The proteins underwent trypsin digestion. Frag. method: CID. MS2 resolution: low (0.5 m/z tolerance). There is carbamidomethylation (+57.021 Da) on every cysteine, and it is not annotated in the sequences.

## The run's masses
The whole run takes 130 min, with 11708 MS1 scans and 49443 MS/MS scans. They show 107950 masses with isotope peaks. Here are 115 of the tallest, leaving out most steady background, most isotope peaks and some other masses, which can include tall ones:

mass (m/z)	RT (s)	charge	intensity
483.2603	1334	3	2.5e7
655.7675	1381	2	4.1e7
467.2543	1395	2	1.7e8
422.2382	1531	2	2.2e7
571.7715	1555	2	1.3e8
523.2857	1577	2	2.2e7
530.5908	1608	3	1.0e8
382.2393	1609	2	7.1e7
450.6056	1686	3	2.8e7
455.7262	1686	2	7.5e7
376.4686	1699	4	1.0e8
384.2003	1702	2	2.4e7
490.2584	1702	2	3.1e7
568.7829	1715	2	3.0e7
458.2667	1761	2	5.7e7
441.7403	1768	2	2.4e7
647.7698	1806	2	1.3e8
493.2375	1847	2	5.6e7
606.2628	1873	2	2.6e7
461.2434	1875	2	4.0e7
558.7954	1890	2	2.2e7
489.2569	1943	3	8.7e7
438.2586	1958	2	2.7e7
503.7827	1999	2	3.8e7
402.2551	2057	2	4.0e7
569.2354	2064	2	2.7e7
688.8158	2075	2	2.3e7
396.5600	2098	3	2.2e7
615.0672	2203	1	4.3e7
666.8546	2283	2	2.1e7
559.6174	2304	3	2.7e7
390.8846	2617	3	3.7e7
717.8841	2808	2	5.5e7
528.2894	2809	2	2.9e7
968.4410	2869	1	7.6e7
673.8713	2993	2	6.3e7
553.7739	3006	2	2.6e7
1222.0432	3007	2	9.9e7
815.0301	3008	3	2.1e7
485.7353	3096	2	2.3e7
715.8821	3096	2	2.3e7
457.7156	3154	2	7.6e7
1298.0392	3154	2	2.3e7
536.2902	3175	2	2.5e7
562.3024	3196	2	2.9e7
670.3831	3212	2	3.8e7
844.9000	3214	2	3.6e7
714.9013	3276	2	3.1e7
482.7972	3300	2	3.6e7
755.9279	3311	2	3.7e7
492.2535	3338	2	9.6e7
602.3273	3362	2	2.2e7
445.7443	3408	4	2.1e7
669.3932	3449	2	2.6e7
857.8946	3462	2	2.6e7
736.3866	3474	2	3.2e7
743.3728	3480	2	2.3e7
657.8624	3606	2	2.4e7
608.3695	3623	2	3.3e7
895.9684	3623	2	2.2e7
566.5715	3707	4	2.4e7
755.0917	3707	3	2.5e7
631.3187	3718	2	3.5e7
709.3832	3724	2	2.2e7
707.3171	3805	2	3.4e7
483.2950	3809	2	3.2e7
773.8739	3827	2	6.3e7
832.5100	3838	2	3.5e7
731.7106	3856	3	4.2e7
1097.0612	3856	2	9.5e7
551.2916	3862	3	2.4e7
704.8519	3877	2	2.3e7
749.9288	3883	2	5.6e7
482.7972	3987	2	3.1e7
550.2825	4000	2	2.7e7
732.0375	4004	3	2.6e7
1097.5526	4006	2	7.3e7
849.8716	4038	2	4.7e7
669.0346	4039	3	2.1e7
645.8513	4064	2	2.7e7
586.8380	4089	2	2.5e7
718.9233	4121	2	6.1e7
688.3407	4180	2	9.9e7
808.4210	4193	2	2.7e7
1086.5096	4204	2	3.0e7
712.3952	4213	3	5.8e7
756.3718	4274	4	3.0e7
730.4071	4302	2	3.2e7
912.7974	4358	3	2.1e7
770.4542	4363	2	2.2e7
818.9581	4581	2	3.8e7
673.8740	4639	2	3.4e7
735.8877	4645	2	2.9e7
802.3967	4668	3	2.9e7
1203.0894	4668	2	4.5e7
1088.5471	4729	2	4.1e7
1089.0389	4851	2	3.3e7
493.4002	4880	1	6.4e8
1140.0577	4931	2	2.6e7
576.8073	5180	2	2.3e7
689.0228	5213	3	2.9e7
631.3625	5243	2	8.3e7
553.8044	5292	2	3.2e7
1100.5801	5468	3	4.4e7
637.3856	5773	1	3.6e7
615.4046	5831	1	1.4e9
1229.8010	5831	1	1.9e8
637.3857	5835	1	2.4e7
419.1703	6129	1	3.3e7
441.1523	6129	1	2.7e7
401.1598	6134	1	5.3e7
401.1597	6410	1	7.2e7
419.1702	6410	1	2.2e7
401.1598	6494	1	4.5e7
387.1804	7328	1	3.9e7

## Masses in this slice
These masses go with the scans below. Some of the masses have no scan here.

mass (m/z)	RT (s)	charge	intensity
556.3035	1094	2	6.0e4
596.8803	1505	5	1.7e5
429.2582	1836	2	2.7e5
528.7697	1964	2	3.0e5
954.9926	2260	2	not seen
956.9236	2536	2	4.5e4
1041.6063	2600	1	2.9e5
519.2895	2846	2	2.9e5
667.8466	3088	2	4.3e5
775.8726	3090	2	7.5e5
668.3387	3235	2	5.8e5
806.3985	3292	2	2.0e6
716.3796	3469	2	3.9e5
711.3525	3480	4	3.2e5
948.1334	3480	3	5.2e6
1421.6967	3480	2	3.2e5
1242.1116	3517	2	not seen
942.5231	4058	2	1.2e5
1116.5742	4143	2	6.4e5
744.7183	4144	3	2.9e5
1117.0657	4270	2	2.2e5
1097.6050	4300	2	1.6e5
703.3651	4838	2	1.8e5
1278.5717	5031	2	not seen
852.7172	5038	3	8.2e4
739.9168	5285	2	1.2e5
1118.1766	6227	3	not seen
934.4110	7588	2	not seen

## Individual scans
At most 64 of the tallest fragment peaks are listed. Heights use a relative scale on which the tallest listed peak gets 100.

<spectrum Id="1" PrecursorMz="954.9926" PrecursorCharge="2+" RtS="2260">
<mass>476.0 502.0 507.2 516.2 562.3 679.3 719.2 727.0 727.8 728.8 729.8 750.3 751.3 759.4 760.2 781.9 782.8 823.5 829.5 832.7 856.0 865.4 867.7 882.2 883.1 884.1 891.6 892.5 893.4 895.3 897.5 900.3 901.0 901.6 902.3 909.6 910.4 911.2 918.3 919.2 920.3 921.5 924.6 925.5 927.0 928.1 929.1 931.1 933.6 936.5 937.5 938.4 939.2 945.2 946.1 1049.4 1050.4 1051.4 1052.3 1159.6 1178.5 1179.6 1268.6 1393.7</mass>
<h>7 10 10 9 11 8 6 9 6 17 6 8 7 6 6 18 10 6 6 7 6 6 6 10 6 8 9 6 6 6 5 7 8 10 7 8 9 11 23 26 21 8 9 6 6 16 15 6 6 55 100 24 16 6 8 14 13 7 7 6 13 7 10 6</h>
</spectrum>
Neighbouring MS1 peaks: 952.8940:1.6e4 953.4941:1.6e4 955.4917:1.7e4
Sequences that fit: {"VYGAVLEKPSDAYPNASK": 0.90}
Marked peaks:
ion	m/z
y5+	516.2
y6+	679.3
y7+	750.3
y8+	865.4
b17++	882.2
precursor-H2O++	946.1
y10+	1049.4
b13+	1393.7

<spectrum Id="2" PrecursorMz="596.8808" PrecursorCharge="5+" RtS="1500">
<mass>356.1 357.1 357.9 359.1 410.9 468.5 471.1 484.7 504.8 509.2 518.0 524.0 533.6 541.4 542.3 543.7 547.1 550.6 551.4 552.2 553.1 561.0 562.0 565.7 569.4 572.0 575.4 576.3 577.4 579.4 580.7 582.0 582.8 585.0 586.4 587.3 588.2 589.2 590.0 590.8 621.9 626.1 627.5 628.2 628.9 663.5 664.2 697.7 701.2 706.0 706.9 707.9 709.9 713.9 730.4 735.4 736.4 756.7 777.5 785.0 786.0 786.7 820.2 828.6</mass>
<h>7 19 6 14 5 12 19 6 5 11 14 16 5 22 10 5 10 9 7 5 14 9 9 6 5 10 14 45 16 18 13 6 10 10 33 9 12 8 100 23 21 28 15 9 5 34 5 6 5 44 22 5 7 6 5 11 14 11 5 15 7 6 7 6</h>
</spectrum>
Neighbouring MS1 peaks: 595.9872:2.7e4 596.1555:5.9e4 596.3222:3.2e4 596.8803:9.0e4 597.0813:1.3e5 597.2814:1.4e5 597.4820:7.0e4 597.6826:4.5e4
Sequences that fit: {"GSTCHIPHPIPGASGTCVSEDKEQCKK": 0.90}
Marked peaks:
ion	m/z
y7++	468.5
y15+++ or y9++	576.3
b13++	663.5
y11++	706.0
b15++ or b7-H2O+	735.4
y13++	785.0
y14++	828.6

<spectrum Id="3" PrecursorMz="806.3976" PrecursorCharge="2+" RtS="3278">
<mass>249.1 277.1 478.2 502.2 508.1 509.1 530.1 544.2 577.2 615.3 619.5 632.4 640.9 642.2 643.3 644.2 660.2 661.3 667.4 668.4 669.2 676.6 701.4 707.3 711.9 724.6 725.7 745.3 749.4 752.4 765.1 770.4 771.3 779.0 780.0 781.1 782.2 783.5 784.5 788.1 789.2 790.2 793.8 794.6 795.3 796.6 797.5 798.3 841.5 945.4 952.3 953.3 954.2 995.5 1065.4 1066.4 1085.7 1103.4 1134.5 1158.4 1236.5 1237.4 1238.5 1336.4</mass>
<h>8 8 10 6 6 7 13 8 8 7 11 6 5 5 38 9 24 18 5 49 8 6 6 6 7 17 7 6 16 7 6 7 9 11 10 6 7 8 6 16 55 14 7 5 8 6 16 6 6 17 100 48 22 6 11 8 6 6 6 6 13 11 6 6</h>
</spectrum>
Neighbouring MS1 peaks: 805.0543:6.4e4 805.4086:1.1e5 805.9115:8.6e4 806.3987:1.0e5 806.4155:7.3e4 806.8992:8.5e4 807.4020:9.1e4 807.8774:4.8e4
Sequences that fit: {"LYVGNLPYDVDSEK": 0.99}
Marked peaks:
ion	m/z
a2+	249.1
b2+	277.1
y4+	478.2
b5-NH3+	530.1
y5+	577.2
a6+	632.4
b6-H2O+	642.2
b6-NH3+	643.3
b6-NH3+ iso1	644.2
b6+	660.2
y12++	668.4
precursor-H2O++	797.5
y8+	952.3
y8+ iso1	953.3
y9+	1065.4
y9+ iso1	1066.4
b10+	1134.5
y11+	1236.5
y11+ iso1	1237.4
b12+	1336.4

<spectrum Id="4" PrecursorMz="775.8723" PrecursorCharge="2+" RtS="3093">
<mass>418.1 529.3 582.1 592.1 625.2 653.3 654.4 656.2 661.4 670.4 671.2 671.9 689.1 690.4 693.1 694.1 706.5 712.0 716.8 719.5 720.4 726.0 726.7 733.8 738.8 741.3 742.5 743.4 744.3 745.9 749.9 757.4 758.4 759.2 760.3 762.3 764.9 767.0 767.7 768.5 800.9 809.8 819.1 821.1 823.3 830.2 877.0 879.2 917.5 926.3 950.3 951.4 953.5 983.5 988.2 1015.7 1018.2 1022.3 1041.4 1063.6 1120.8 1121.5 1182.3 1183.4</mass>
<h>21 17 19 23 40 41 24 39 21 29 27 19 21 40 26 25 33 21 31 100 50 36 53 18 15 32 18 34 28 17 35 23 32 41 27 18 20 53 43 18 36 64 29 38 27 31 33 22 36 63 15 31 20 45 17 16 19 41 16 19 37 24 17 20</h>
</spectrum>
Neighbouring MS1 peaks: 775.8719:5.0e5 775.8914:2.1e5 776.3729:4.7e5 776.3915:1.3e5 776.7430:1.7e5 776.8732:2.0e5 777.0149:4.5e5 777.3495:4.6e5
Sequences that fit: unknown

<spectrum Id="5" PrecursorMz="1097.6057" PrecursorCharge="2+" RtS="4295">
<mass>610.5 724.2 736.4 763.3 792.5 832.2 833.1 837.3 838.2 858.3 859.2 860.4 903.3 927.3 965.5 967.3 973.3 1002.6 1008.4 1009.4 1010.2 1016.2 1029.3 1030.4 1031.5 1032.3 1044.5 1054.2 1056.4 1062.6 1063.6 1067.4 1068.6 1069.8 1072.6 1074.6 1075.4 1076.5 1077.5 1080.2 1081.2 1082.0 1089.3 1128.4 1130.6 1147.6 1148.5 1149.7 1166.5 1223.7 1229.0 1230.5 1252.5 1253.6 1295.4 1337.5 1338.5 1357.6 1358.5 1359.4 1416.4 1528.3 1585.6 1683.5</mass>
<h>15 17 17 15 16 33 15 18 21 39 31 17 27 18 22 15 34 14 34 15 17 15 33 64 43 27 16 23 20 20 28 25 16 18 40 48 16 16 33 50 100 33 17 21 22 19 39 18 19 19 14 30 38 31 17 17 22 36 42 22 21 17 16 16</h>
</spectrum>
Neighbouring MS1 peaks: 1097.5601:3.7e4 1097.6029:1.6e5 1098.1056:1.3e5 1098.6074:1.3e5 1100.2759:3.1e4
Sequences that fit: {"IAAGLIAGGIGATVGNPADVAMVR": 0.90}
Marked peaks:
ion	m/z
b9+	724.2
b10+	837.3
y8+	858.3
b12+	965.5
y10+	1029.3
y11+	1128.4
b14-H2O+	1147.6
y14+	1357.6

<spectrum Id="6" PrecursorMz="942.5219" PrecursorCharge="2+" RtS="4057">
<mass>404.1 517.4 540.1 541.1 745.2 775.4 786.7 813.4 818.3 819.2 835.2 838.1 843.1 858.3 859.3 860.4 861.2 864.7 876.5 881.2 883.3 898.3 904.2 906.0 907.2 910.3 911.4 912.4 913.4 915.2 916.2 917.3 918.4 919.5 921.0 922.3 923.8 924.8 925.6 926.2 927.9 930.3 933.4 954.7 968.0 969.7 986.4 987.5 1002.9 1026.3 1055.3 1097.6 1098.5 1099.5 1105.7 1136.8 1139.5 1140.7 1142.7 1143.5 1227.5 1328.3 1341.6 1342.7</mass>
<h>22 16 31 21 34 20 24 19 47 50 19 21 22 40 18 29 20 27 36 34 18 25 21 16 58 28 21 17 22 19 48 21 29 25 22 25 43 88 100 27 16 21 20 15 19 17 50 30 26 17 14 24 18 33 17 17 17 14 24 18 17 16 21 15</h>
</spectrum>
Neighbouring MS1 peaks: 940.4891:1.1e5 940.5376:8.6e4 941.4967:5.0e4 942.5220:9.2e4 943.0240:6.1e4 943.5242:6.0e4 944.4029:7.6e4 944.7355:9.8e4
Sequences that fit: {"ALMNLNQIQLNNLSVAK": 0.99}
Marked peaks:
ion	m/z
y4+	404.1
y7+	745.2
y8+	858.3
y8+ iso1	859.3
b8+	898.3
y16++	907.2
precursor-H2O++	933.4
y9+	986.4
y9+ iso1	987.5
b9+	1026.3
y10+	1099.5
b10+	1139.5
b10+ iso1	1140.7
y11+	1227.5
y12+	1341.6
y12+ iso1	1342.7

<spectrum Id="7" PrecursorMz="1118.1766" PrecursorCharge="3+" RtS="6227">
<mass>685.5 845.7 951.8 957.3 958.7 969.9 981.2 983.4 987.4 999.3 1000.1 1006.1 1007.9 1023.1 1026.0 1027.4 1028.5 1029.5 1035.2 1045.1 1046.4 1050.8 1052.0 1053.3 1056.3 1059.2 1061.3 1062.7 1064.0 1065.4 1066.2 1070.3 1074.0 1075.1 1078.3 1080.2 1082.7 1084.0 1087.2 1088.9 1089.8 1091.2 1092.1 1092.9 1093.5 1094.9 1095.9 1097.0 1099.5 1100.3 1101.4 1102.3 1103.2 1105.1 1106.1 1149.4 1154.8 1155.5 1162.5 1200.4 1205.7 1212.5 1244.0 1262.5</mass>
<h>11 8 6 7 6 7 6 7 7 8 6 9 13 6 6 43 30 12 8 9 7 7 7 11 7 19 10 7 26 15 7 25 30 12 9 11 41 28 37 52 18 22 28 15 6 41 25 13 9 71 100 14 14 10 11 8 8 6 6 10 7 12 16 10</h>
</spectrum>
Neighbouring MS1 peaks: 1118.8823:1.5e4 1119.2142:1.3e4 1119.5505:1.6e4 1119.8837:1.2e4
Sequences that fit: unassigned

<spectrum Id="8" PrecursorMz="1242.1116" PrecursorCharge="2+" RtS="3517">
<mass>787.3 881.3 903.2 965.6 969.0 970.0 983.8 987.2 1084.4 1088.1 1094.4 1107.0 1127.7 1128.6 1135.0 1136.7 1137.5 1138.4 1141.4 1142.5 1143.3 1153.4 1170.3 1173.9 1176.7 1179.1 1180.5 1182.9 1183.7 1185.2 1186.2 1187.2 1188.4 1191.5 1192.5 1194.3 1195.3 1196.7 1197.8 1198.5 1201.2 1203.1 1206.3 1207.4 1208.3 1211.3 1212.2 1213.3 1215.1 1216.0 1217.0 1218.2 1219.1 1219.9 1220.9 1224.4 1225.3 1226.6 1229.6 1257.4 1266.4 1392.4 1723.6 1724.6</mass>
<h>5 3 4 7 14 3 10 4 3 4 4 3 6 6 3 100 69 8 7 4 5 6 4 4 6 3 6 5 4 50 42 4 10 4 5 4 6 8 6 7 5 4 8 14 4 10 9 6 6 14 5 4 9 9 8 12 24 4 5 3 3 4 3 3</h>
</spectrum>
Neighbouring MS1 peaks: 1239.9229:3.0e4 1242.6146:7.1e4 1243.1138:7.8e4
Sequences that fit: {"NPPPQVQTTEYSGPSLSYYINK": 0.90}
Marked peaks:
ion	m/z
y6+	787.3
y9+	1084.4
y20++	1136.7
y10+	1141.4
y10+ iso1	1142.5
y21++	1185.2

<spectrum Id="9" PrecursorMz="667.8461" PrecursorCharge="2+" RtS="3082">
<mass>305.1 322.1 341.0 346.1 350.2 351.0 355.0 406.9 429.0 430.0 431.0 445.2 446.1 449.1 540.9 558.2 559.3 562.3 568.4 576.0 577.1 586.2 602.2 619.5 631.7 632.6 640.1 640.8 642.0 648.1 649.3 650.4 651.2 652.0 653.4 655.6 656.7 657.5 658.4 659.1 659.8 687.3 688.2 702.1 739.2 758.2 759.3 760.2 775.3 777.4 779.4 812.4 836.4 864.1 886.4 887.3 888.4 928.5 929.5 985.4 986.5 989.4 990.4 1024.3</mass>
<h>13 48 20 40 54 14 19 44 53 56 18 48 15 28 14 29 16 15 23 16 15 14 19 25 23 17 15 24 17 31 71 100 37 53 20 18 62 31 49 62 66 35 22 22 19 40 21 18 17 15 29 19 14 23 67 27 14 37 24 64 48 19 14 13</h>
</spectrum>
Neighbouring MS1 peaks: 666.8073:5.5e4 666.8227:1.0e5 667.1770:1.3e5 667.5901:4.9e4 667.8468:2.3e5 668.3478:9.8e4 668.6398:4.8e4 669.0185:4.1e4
Sequences that fit: {"WYVQAELVNGR": 0.99}
Marked peaks:
ion	m/z
a2+	322.1
y3+	346.1
b2+	350.2
b2+ iso1	351.0
y4+	445.2
y4+ iso1	446.1
b3+	449.1
y5+	558.2
b5+	648.1
precursor-H2O++	659.1
y6+	687.3
y7+	758.2
b6+	777.4
y8+	886.4
y8+ iso1	887.3
y9+	985.4
y9+ iso1	986.5
b8+	989.4
b8+ iso1	990.4

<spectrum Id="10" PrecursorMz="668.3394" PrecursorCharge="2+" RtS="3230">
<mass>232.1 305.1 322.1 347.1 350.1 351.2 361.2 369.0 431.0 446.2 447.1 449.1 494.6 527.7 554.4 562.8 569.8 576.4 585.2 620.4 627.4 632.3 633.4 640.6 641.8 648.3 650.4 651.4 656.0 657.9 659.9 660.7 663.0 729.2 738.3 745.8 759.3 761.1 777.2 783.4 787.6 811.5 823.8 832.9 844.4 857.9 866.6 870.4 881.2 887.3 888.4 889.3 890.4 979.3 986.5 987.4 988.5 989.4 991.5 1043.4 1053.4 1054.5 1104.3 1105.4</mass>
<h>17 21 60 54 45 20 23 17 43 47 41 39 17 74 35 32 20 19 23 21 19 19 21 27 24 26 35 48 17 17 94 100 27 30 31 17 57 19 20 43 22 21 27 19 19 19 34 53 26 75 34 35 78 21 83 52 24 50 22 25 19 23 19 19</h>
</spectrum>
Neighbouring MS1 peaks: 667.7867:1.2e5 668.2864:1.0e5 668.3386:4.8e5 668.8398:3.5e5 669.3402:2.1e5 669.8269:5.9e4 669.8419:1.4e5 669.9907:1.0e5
Relative to scan 9, this peptide measures about 0.99 Da heavier. Shared peaks include that scan's b2+, b3+, b5+, b6+ and b8+.
Sequences that fit: {"WYVQAELVN(deam)GR": 0.99}
Marked peaks:
ion	m/z
y2+	232.1
a2+	322.1
y3+	347.1
b2+	350.1
y4+	446.2
b3+	449.1
b5+	648.3
y7+	759.3
b6+	777.2
y8+	887.3
y8+ iso1	888.4
b7+	890.4
y9+	986.5
y9+ iso1	987.4
b8+	989.4
b9+	1104.3

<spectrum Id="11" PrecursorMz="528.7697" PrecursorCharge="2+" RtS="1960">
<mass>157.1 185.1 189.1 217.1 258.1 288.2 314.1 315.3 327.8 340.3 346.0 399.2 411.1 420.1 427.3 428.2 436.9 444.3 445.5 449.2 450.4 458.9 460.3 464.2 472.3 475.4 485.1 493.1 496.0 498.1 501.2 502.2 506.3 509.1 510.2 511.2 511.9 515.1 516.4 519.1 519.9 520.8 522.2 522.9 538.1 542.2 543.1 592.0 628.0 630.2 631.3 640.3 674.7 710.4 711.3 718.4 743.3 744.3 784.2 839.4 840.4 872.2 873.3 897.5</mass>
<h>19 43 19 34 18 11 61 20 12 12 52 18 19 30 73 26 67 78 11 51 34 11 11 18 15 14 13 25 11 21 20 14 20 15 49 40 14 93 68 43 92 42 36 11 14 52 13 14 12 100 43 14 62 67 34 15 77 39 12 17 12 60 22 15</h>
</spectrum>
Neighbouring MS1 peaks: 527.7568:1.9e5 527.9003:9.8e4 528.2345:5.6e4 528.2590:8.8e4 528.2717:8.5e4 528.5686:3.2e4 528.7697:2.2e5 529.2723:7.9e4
Sequences that fit: {"ALEIDPENR": 0.98}
Marked peaks:
ion	m/z
a2+ or y1-H2O+	157.1
b2+	185.1
y4++	258.1
b3+	314.1
a4+	399.2
b4+	427.3
b4+ iso1	428.2
y7++	436.9
y4+	515.1
precursor-H2O++	519.9
b5+	542.2
b5+ iso1	543.1
y5+	630.2
y5+ iso1	631.3
y6+	743.3
y6+ iso1	744.3
y7+	872.2
y7+ iso1	873.3

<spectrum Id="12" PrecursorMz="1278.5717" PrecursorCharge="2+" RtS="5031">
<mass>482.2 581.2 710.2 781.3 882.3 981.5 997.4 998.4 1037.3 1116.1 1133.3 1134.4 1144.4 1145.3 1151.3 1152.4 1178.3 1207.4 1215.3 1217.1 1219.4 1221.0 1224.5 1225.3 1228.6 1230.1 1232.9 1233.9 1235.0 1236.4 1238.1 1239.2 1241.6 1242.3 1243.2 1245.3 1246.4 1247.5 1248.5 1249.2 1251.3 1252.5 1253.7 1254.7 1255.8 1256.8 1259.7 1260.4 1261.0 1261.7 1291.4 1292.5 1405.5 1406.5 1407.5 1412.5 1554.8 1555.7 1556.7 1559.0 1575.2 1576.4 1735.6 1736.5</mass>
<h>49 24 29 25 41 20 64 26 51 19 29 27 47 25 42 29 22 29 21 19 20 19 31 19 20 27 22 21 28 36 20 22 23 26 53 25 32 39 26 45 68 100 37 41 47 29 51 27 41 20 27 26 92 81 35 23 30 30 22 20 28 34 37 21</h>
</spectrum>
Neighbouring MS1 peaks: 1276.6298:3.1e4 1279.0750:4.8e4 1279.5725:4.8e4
Sequences that fit: {"AAFDTSLDCGINFFDTAEVYGSR": 0.99}
Marked peaks:
ion	m/z
y4+	482.2
y5+	581.2
y6+	710.2
y7+	781.3
y8+	882.3
y9+	997.4
y9+ iso1	998.4
b11-H2O+	1133.3
y10+	1144.4
y10+ iso1	1145.3
b11+	1151.3
b11+ iso1	1152.4
y21++	1207.4
y22++	1243.2
y11+	1291.4
y11+ iso1	1292.5
y12+	1405.5
y12+ iso1	1406.5
b13+	1412.5
y15+	1735.6
y15+ iso1	1736.5

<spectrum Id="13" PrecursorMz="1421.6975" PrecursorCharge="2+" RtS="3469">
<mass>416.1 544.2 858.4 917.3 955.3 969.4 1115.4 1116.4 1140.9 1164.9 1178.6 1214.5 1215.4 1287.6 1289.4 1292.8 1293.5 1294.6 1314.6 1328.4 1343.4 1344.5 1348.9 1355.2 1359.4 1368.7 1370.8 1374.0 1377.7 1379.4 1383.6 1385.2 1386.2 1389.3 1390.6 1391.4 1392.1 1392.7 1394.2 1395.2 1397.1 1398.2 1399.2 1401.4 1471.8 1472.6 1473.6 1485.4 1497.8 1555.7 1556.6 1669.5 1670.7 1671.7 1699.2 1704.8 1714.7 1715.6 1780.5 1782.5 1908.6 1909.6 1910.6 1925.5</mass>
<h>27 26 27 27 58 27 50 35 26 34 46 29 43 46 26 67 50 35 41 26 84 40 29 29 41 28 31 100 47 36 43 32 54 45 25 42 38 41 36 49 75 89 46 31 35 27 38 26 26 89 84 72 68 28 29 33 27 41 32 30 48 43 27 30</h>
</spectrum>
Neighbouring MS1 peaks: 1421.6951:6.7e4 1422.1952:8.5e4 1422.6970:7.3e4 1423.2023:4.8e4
Sequences that fit: {"TLQALQYVQQNPDEVCPAGWKPGDK": 0.99}
Marked peaks:
ion	m/z
y4+	416.1
y5+	544.2
y8+	858.4
b8+	917.3
y9+	955.3
y10+	1115.4
y10+ iso1	1116.4
y11+	1214.5
b11+	1287.6
y23++	1314.6
y12+	1343.4
y12+ iso1	1344.5
b24++	1348.9
y14+	1555.7
y14+ iso1	1556.6
y15+	1669.5
y15+ iso1	1670.7
y17+	1925.5

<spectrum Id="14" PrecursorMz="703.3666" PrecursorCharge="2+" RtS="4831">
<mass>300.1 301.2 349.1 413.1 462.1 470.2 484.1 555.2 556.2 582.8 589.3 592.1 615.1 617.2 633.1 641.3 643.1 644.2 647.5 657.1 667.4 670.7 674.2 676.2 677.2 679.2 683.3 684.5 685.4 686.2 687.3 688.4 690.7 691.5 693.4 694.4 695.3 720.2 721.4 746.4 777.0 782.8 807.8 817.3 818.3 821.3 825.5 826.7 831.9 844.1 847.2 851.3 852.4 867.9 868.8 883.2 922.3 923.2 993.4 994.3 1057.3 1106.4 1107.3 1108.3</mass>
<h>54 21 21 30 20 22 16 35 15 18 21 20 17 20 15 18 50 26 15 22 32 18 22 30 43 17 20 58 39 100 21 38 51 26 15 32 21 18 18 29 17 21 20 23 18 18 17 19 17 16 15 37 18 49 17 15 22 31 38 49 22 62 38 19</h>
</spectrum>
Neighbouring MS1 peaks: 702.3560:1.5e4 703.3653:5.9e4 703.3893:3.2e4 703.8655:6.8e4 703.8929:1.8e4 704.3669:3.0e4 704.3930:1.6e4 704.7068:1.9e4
Sequences that fit: {"IWLAAMEELMAK": 0.99}
Marked peaks:
ion	m/z
b2+	300.1
y3+	349.1
b3+	413.1
y4+	462.1
b4+	484.1
b5+	555.2
b5+ iso1	556.2
b6+	686.2
b6+ iso1	687.3
precursor-H2O++	694.4
y6+	720.2
y7+	851.3
y7+ iso1	852.4
y8+	922.3
y9+	993.4
b9+	1057.3
y10+	1106.4
y10+ iso1	1107.3

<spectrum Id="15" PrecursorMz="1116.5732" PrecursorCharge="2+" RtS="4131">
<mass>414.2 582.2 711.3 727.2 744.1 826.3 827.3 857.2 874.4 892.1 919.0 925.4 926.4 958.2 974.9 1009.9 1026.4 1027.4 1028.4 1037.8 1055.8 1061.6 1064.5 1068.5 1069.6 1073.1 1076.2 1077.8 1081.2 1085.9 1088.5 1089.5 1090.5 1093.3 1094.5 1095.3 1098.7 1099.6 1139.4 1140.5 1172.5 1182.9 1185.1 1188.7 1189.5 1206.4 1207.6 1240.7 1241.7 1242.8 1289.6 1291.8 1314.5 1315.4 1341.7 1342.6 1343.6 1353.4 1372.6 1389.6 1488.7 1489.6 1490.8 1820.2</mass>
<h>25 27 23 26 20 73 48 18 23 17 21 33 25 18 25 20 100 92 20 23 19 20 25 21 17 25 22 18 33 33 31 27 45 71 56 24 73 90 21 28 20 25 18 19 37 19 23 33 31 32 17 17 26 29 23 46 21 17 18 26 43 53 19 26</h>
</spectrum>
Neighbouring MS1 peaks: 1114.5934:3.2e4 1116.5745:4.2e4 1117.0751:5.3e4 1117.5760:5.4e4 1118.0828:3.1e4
Sequences that fit: {"VDTNSNLFTTITVDEPAPGLK": 0.99}
Marked peaks:
ion	m/z
y4+	414.2
y6+	582.2
y7+	711.3
b7-NH3+	727.2
y8+	826.3
y8+ iso1	827.3
b8-NH3+	874.4
y9+	925.4
y9+ iso1	926.4
y10+	1026.4
y11+	1139.4
b11+	1206.4
y12+	1240.7
y12+ iso1	1241.7
b12-H2O+	1289.6
y13+	1341.7
b13-NH3+	1389.6
y14+	1488.7

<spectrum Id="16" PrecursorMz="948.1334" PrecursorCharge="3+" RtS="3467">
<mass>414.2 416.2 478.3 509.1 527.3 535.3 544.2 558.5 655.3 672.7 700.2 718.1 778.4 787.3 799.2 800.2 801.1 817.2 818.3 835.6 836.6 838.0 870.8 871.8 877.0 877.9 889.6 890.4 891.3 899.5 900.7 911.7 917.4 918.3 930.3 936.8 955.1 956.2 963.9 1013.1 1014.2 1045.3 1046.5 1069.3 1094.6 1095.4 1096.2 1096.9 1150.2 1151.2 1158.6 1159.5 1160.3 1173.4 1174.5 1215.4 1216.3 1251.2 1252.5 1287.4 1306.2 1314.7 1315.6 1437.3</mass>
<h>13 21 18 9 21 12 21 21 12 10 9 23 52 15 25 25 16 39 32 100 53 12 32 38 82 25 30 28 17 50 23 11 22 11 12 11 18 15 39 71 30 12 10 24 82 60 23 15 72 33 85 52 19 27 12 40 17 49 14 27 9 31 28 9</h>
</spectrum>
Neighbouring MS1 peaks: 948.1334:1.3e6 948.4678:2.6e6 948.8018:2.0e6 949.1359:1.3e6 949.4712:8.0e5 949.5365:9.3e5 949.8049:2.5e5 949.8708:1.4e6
The same neutral mass as scan 13, in a different charge state and at about the same time. Shared peaks include that scan's b8+, y4+, y5+ and y23++.
Sequences that fit: {"TLQALQYVQQNPDEVCPAGWKPGDK": 0.99}
Marked peaks:
ion	m/z
b4+	414.2
y4+	416.2
y9++	478.3
b5+	527.3
y5+	544.2
y10++	558.5
b6+	655.3
y12++	672.7
y14++	778.4
y7+	787.3
y15++	835.6
y23+++	877.0
y16++	899.5
b8+	917.4
b8+ iso1	918.3
y17++	963.9
y18++	1013.1
y19++	1094.6
b20++	1150.2
y20++	1158.6
y21++	1215.4
y23++	1314.7

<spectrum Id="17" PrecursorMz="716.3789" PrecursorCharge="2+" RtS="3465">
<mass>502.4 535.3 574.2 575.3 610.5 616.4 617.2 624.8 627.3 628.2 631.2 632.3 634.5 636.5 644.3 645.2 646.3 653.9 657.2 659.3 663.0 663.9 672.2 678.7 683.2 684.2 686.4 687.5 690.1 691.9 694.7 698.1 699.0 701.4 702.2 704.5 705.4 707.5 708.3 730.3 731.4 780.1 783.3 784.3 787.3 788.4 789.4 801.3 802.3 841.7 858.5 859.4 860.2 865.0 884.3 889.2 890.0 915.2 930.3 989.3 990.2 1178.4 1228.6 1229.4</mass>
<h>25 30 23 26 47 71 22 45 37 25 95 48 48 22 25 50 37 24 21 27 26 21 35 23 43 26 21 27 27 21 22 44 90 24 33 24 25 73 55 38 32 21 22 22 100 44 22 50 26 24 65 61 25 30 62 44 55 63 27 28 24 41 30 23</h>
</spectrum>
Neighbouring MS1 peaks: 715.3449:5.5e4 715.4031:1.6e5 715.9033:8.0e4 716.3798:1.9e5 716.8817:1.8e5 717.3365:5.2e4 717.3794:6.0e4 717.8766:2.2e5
Sequences that fit: {"TVLEMAGVENALGK": 0.99}
Marked peaks:
ion	m/z
y5+	502.4
b5+	574.2
y12++	616.4
y6+	631.2
y6+ iso1	632.3
b6+	645.2
b7+	702.2
precursor-H2O++	707.5
y7+	730.3
b8-H2O+	783.3
y8+	787.3
y8+ iso1	788.4
b8+	801.3
b8+ iso1	802.3
y9+	858.5
b9+	930.3
y10+	989.3
b12+	1228.6
b12+ iso1	1229.4

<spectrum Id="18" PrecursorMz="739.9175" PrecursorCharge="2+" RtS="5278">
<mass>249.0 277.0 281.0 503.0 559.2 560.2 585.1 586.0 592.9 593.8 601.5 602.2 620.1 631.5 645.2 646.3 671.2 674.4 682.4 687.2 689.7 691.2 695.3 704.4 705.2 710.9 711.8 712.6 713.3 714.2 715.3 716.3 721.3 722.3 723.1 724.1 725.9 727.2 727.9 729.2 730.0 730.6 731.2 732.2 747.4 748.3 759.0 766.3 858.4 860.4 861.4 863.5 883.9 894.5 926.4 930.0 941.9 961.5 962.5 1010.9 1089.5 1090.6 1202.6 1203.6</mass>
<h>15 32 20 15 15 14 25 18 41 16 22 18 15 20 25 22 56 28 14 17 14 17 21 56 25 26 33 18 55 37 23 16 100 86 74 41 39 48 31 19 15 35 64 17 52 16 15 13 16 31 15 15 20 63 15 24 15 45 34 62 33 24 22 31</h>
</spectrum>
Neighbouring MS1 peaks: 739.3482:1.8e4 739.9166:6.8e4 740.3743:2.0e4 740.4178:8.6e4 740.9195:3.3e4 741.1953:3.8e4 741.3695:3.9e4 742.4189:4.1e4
Sequences that fit: {"FEIQTLTSWLLK": 0.99}
Marked peaks:
ion	m/z
a2+	249.0
b2+	277.0
y4+	559.2
precursor-H2O++	730.6
y6+	747.4
y6+ iso1	748.3
y7+	860.4
y7+ iso1	861.4
y8+	961.5
y8+ iso1	962.5
y9+	1089.5
y9+ iso1	1090.6
y10+ or b10-NH3+	1202.6

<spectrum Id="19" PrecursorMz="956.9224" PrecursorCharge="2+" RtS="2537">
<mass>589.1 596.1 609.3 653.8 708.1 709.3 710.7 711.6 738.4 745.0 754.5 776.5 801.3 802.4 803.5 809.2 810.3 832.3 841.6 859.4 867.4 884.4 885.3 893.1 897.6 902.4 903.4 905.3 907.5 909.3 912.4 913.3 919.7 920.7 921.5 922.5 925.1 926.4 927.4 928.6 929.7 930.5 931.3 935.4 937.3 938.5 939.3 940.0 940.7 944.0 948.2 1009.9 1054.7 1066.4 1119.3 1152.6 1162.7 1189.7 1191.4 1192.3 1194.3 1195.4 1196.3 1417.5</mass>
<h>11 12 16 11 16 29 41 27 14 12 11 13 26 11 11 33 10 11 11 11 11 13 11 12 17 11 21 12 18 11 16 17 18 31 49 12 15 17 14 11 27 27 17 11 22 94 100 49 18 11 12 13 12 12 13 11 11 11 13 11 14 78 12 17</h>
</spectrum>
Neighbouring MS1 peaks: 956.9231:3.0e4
Sequences that fit: {"(pyro)-QMYSPEQEKAEYEAAR": 0.99}
Marked peaks:
ion	m/z
y5+	609.3
y12++	710.7
y6+	738.4
y13++	754.5
y7+	809.2
y7+ iso1	810.3
y8+	937.3
precursor-H2O++	948.2
y9+	1066.4

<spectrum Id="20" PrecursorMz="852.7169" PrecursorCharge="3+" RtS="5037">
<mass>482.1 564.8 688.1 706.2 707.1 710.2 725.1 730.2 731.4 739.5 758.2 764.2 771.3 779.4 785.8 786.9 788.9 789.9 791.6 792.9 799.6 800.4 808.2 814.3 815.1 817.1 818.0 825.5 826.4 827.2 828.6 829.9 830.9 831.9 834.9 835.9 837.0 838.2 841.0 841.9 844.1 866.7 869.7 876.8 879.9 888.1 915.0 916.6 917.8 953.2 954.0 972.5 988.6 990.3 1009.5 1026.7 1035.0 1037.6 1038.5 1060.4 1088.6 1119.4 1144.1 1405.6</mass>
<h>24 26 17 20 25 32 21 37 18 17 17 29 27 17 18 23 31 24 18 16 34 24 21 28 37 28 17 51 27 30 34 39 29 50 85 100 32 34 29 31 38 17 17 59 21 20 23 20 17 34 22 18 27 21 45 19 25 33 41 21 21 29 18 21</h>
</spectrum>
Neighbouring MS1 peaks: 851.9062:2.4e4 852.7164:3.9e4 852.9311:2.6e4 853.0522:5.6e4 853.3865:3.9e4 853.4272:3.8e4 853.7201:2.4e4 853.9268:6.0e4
The same neutral mass as scan 12, at another charge and at about the same time. Shared peaks include that scan's y4+, y6+ and y12+.
Sequences that fit: {"AAFDTSLDCGINFFDTAEVYGSR": 0.90}
Marked peaks:
ion	m/z
y4+	482.1
b7+	706.2
b13++	707.1
y6+	710.2
b14-H2O++	771.3
y14++	788.9
b15++	838.2
b17-H2O++	915.0
b18++	988.6
b20++	1119.4
y12+	1405.6

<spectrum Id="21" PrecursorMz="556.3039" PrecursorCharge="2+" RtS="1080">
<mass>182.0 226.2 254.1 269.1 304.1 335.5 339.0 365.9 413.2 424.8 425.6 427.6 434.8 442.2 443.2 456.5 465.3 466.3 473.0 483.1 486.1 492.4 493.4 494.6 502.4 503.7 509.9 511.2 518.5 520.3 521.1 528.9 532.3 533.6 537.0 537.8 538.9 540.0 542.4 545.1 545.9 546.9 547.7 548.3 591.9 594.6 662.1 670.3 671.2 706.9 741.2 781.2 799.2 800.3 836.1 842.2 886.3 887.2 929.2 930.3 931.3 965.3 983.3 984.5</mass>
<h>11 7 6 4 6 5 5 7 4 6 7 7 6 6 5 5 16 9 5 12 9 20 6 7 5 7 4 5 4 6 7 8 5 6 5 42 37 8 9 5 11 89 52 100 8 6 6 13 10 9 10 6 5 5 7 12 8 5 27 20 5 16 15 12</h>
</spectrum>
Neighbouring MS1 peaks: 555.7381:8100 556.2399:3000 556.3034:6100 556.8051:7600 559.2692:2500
Sequences that fit: {"KPSEPSPLEK": 0.99}
Marked peaks:
ion	m/z
y6++	335.5
b9++ or y9-H2O++	483.1
y4+	486.1
y9++	492.4
b5-H2O+	521.1
precursor-H2O++	546.9
y6+	670.3
y7-H2O+	781.2
y7+	799.2
y8+	886.3
y8+ iso1	887.2
b9+	965.3
y9+	983.3
y9+ iso1	984.5

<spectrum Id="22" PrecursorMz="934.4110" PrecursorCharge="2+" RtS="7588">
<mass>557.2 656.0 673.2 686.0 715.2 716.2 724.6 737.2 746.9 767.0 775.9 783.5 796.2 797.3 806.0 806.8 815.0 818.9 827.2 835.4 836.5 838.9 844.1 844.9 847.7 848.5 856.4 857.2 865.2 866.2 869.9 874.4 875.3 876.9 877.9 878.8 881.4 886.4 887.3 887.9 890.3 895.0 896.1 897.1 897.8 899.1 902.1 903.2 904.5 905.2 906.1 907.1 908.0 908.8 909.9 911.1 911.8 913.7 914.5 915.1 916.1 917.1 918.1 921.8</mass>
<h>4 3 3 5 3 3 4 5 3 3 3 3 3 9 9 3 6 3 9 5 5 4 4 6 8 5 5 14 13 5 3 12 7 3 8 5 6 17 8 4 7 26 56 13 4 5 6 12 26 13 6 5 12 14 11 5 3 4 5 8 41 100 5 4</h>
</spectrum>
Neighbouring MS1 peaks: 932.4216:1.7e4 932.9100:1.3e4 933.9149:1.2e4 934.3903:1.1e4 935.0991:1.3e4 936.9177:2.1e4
Sequences that fit: none found

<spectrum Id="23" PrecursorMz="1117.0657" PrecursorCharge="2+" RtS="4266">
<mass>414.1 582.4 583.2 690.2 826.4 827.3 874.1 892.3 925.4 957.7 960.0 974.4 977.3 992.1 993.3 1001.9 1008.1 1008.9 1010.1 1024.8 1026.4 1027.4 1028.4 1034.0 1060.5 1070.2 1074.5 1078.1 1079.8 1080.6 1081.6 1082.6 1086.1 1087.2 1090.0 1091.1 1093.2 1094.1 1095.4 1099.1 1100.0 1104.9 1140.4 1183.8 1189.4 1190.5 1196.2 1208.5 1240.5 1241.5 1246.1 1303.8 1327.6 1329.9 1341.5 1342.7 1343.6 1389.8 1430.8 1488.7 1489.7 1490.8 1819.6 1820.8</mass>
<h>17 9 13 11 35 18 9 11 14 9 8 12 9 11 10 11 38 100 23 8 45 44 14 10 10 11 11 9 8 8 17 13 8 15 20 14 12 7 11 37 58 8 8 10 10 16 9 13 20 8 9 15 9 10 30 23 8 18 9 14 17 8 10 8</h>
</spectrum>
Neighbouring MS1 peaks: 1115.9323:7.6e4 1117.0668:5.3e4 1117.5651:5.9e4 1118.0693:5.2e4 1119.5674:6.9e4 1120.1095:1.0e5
Relative to scan 15, the neutral mass is about 0.99 Da heavier. Recurring here: that scan's y4+, y6+, y8+, y9+, y10+, y12+, y13+ and y14+.
Sequences that fit: {"VDTNSN(deam)LFTTITVDEPAPGLK": 0.60, "VDTN(deam)SNLFTTITVDEPAPGLK": 0.35}
The fragments leave the site open.
Marked peaks for the leading candidate:
ion	m/z
y4+	414.1
y6+	582.4
y8+	826.4
y8+ iso1	827.3
b8+	892.3
y9+	925.4
y10+	1026.4
b11-H2O+	1189.4
b11-NH3+	1190.5
y12+	1240.5
y12+ iso1	1241.5
y13+	1341.5
y13+ iso1	1342.7
y14+	1488.7

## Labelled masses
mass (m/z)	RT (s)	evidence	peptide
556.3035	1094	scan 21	KPSEPSPLEK
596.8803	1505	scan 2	GSTCHIPHPIPGASGTCVSEDKEQCKK
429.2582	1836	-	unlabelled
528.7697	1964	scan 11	ALEIDPENR
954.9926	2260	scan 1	VYGAVLEKPSDAYPNASK
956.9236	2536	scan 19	(pyro)-QMYSPEQEKAEYEAAR
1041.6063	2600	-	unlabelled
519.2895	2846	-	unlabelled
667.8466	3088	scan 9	WYVQAELVNGR
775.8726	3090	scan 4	unlabelled
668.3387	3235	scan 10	WYVQAELVN(deam)GR
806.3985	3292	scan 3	LYVGNLPYDVDSEK
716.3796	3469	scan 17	TVLEMAGVENALGK
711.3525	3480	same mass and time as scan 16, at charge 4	TLQALQYVQQNPDEVCPAGWKPGDK
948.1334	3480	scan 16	TLQALQYVQQNPDEVCPAGWKPGDK
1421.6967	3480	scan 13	TLQALQYVQQNPDEVCPAGWKPGDK
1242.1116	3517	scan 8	NPPPQVQTTEYSGPSLSYYINK
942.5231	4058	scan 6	ALMNLNQIQLNNLSVAK
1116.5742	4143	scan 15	VDTNSNLFTTITVDEPAPGLK
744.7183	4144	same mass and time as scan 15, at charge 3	VDTNSNLFTTITVDEPAPGLK
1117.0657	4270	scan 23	VDTNSN(deam)LFTTITVDEPAPGLK (site uncertain)
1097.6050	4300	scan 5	IAAGLIAGGIGATVGNPADVAMVR
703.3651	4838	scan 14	IWLAAMEELMAK
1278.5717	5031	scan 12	AAFDTSLDCGINFFDTAEVYGSR
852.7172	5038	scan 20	AAFDTSLDCGINFFDTAEVYGSR
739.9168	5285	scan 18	FEIQTLTSWLLK
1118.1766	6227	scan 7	unlabelled
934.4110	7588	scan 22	unlabelled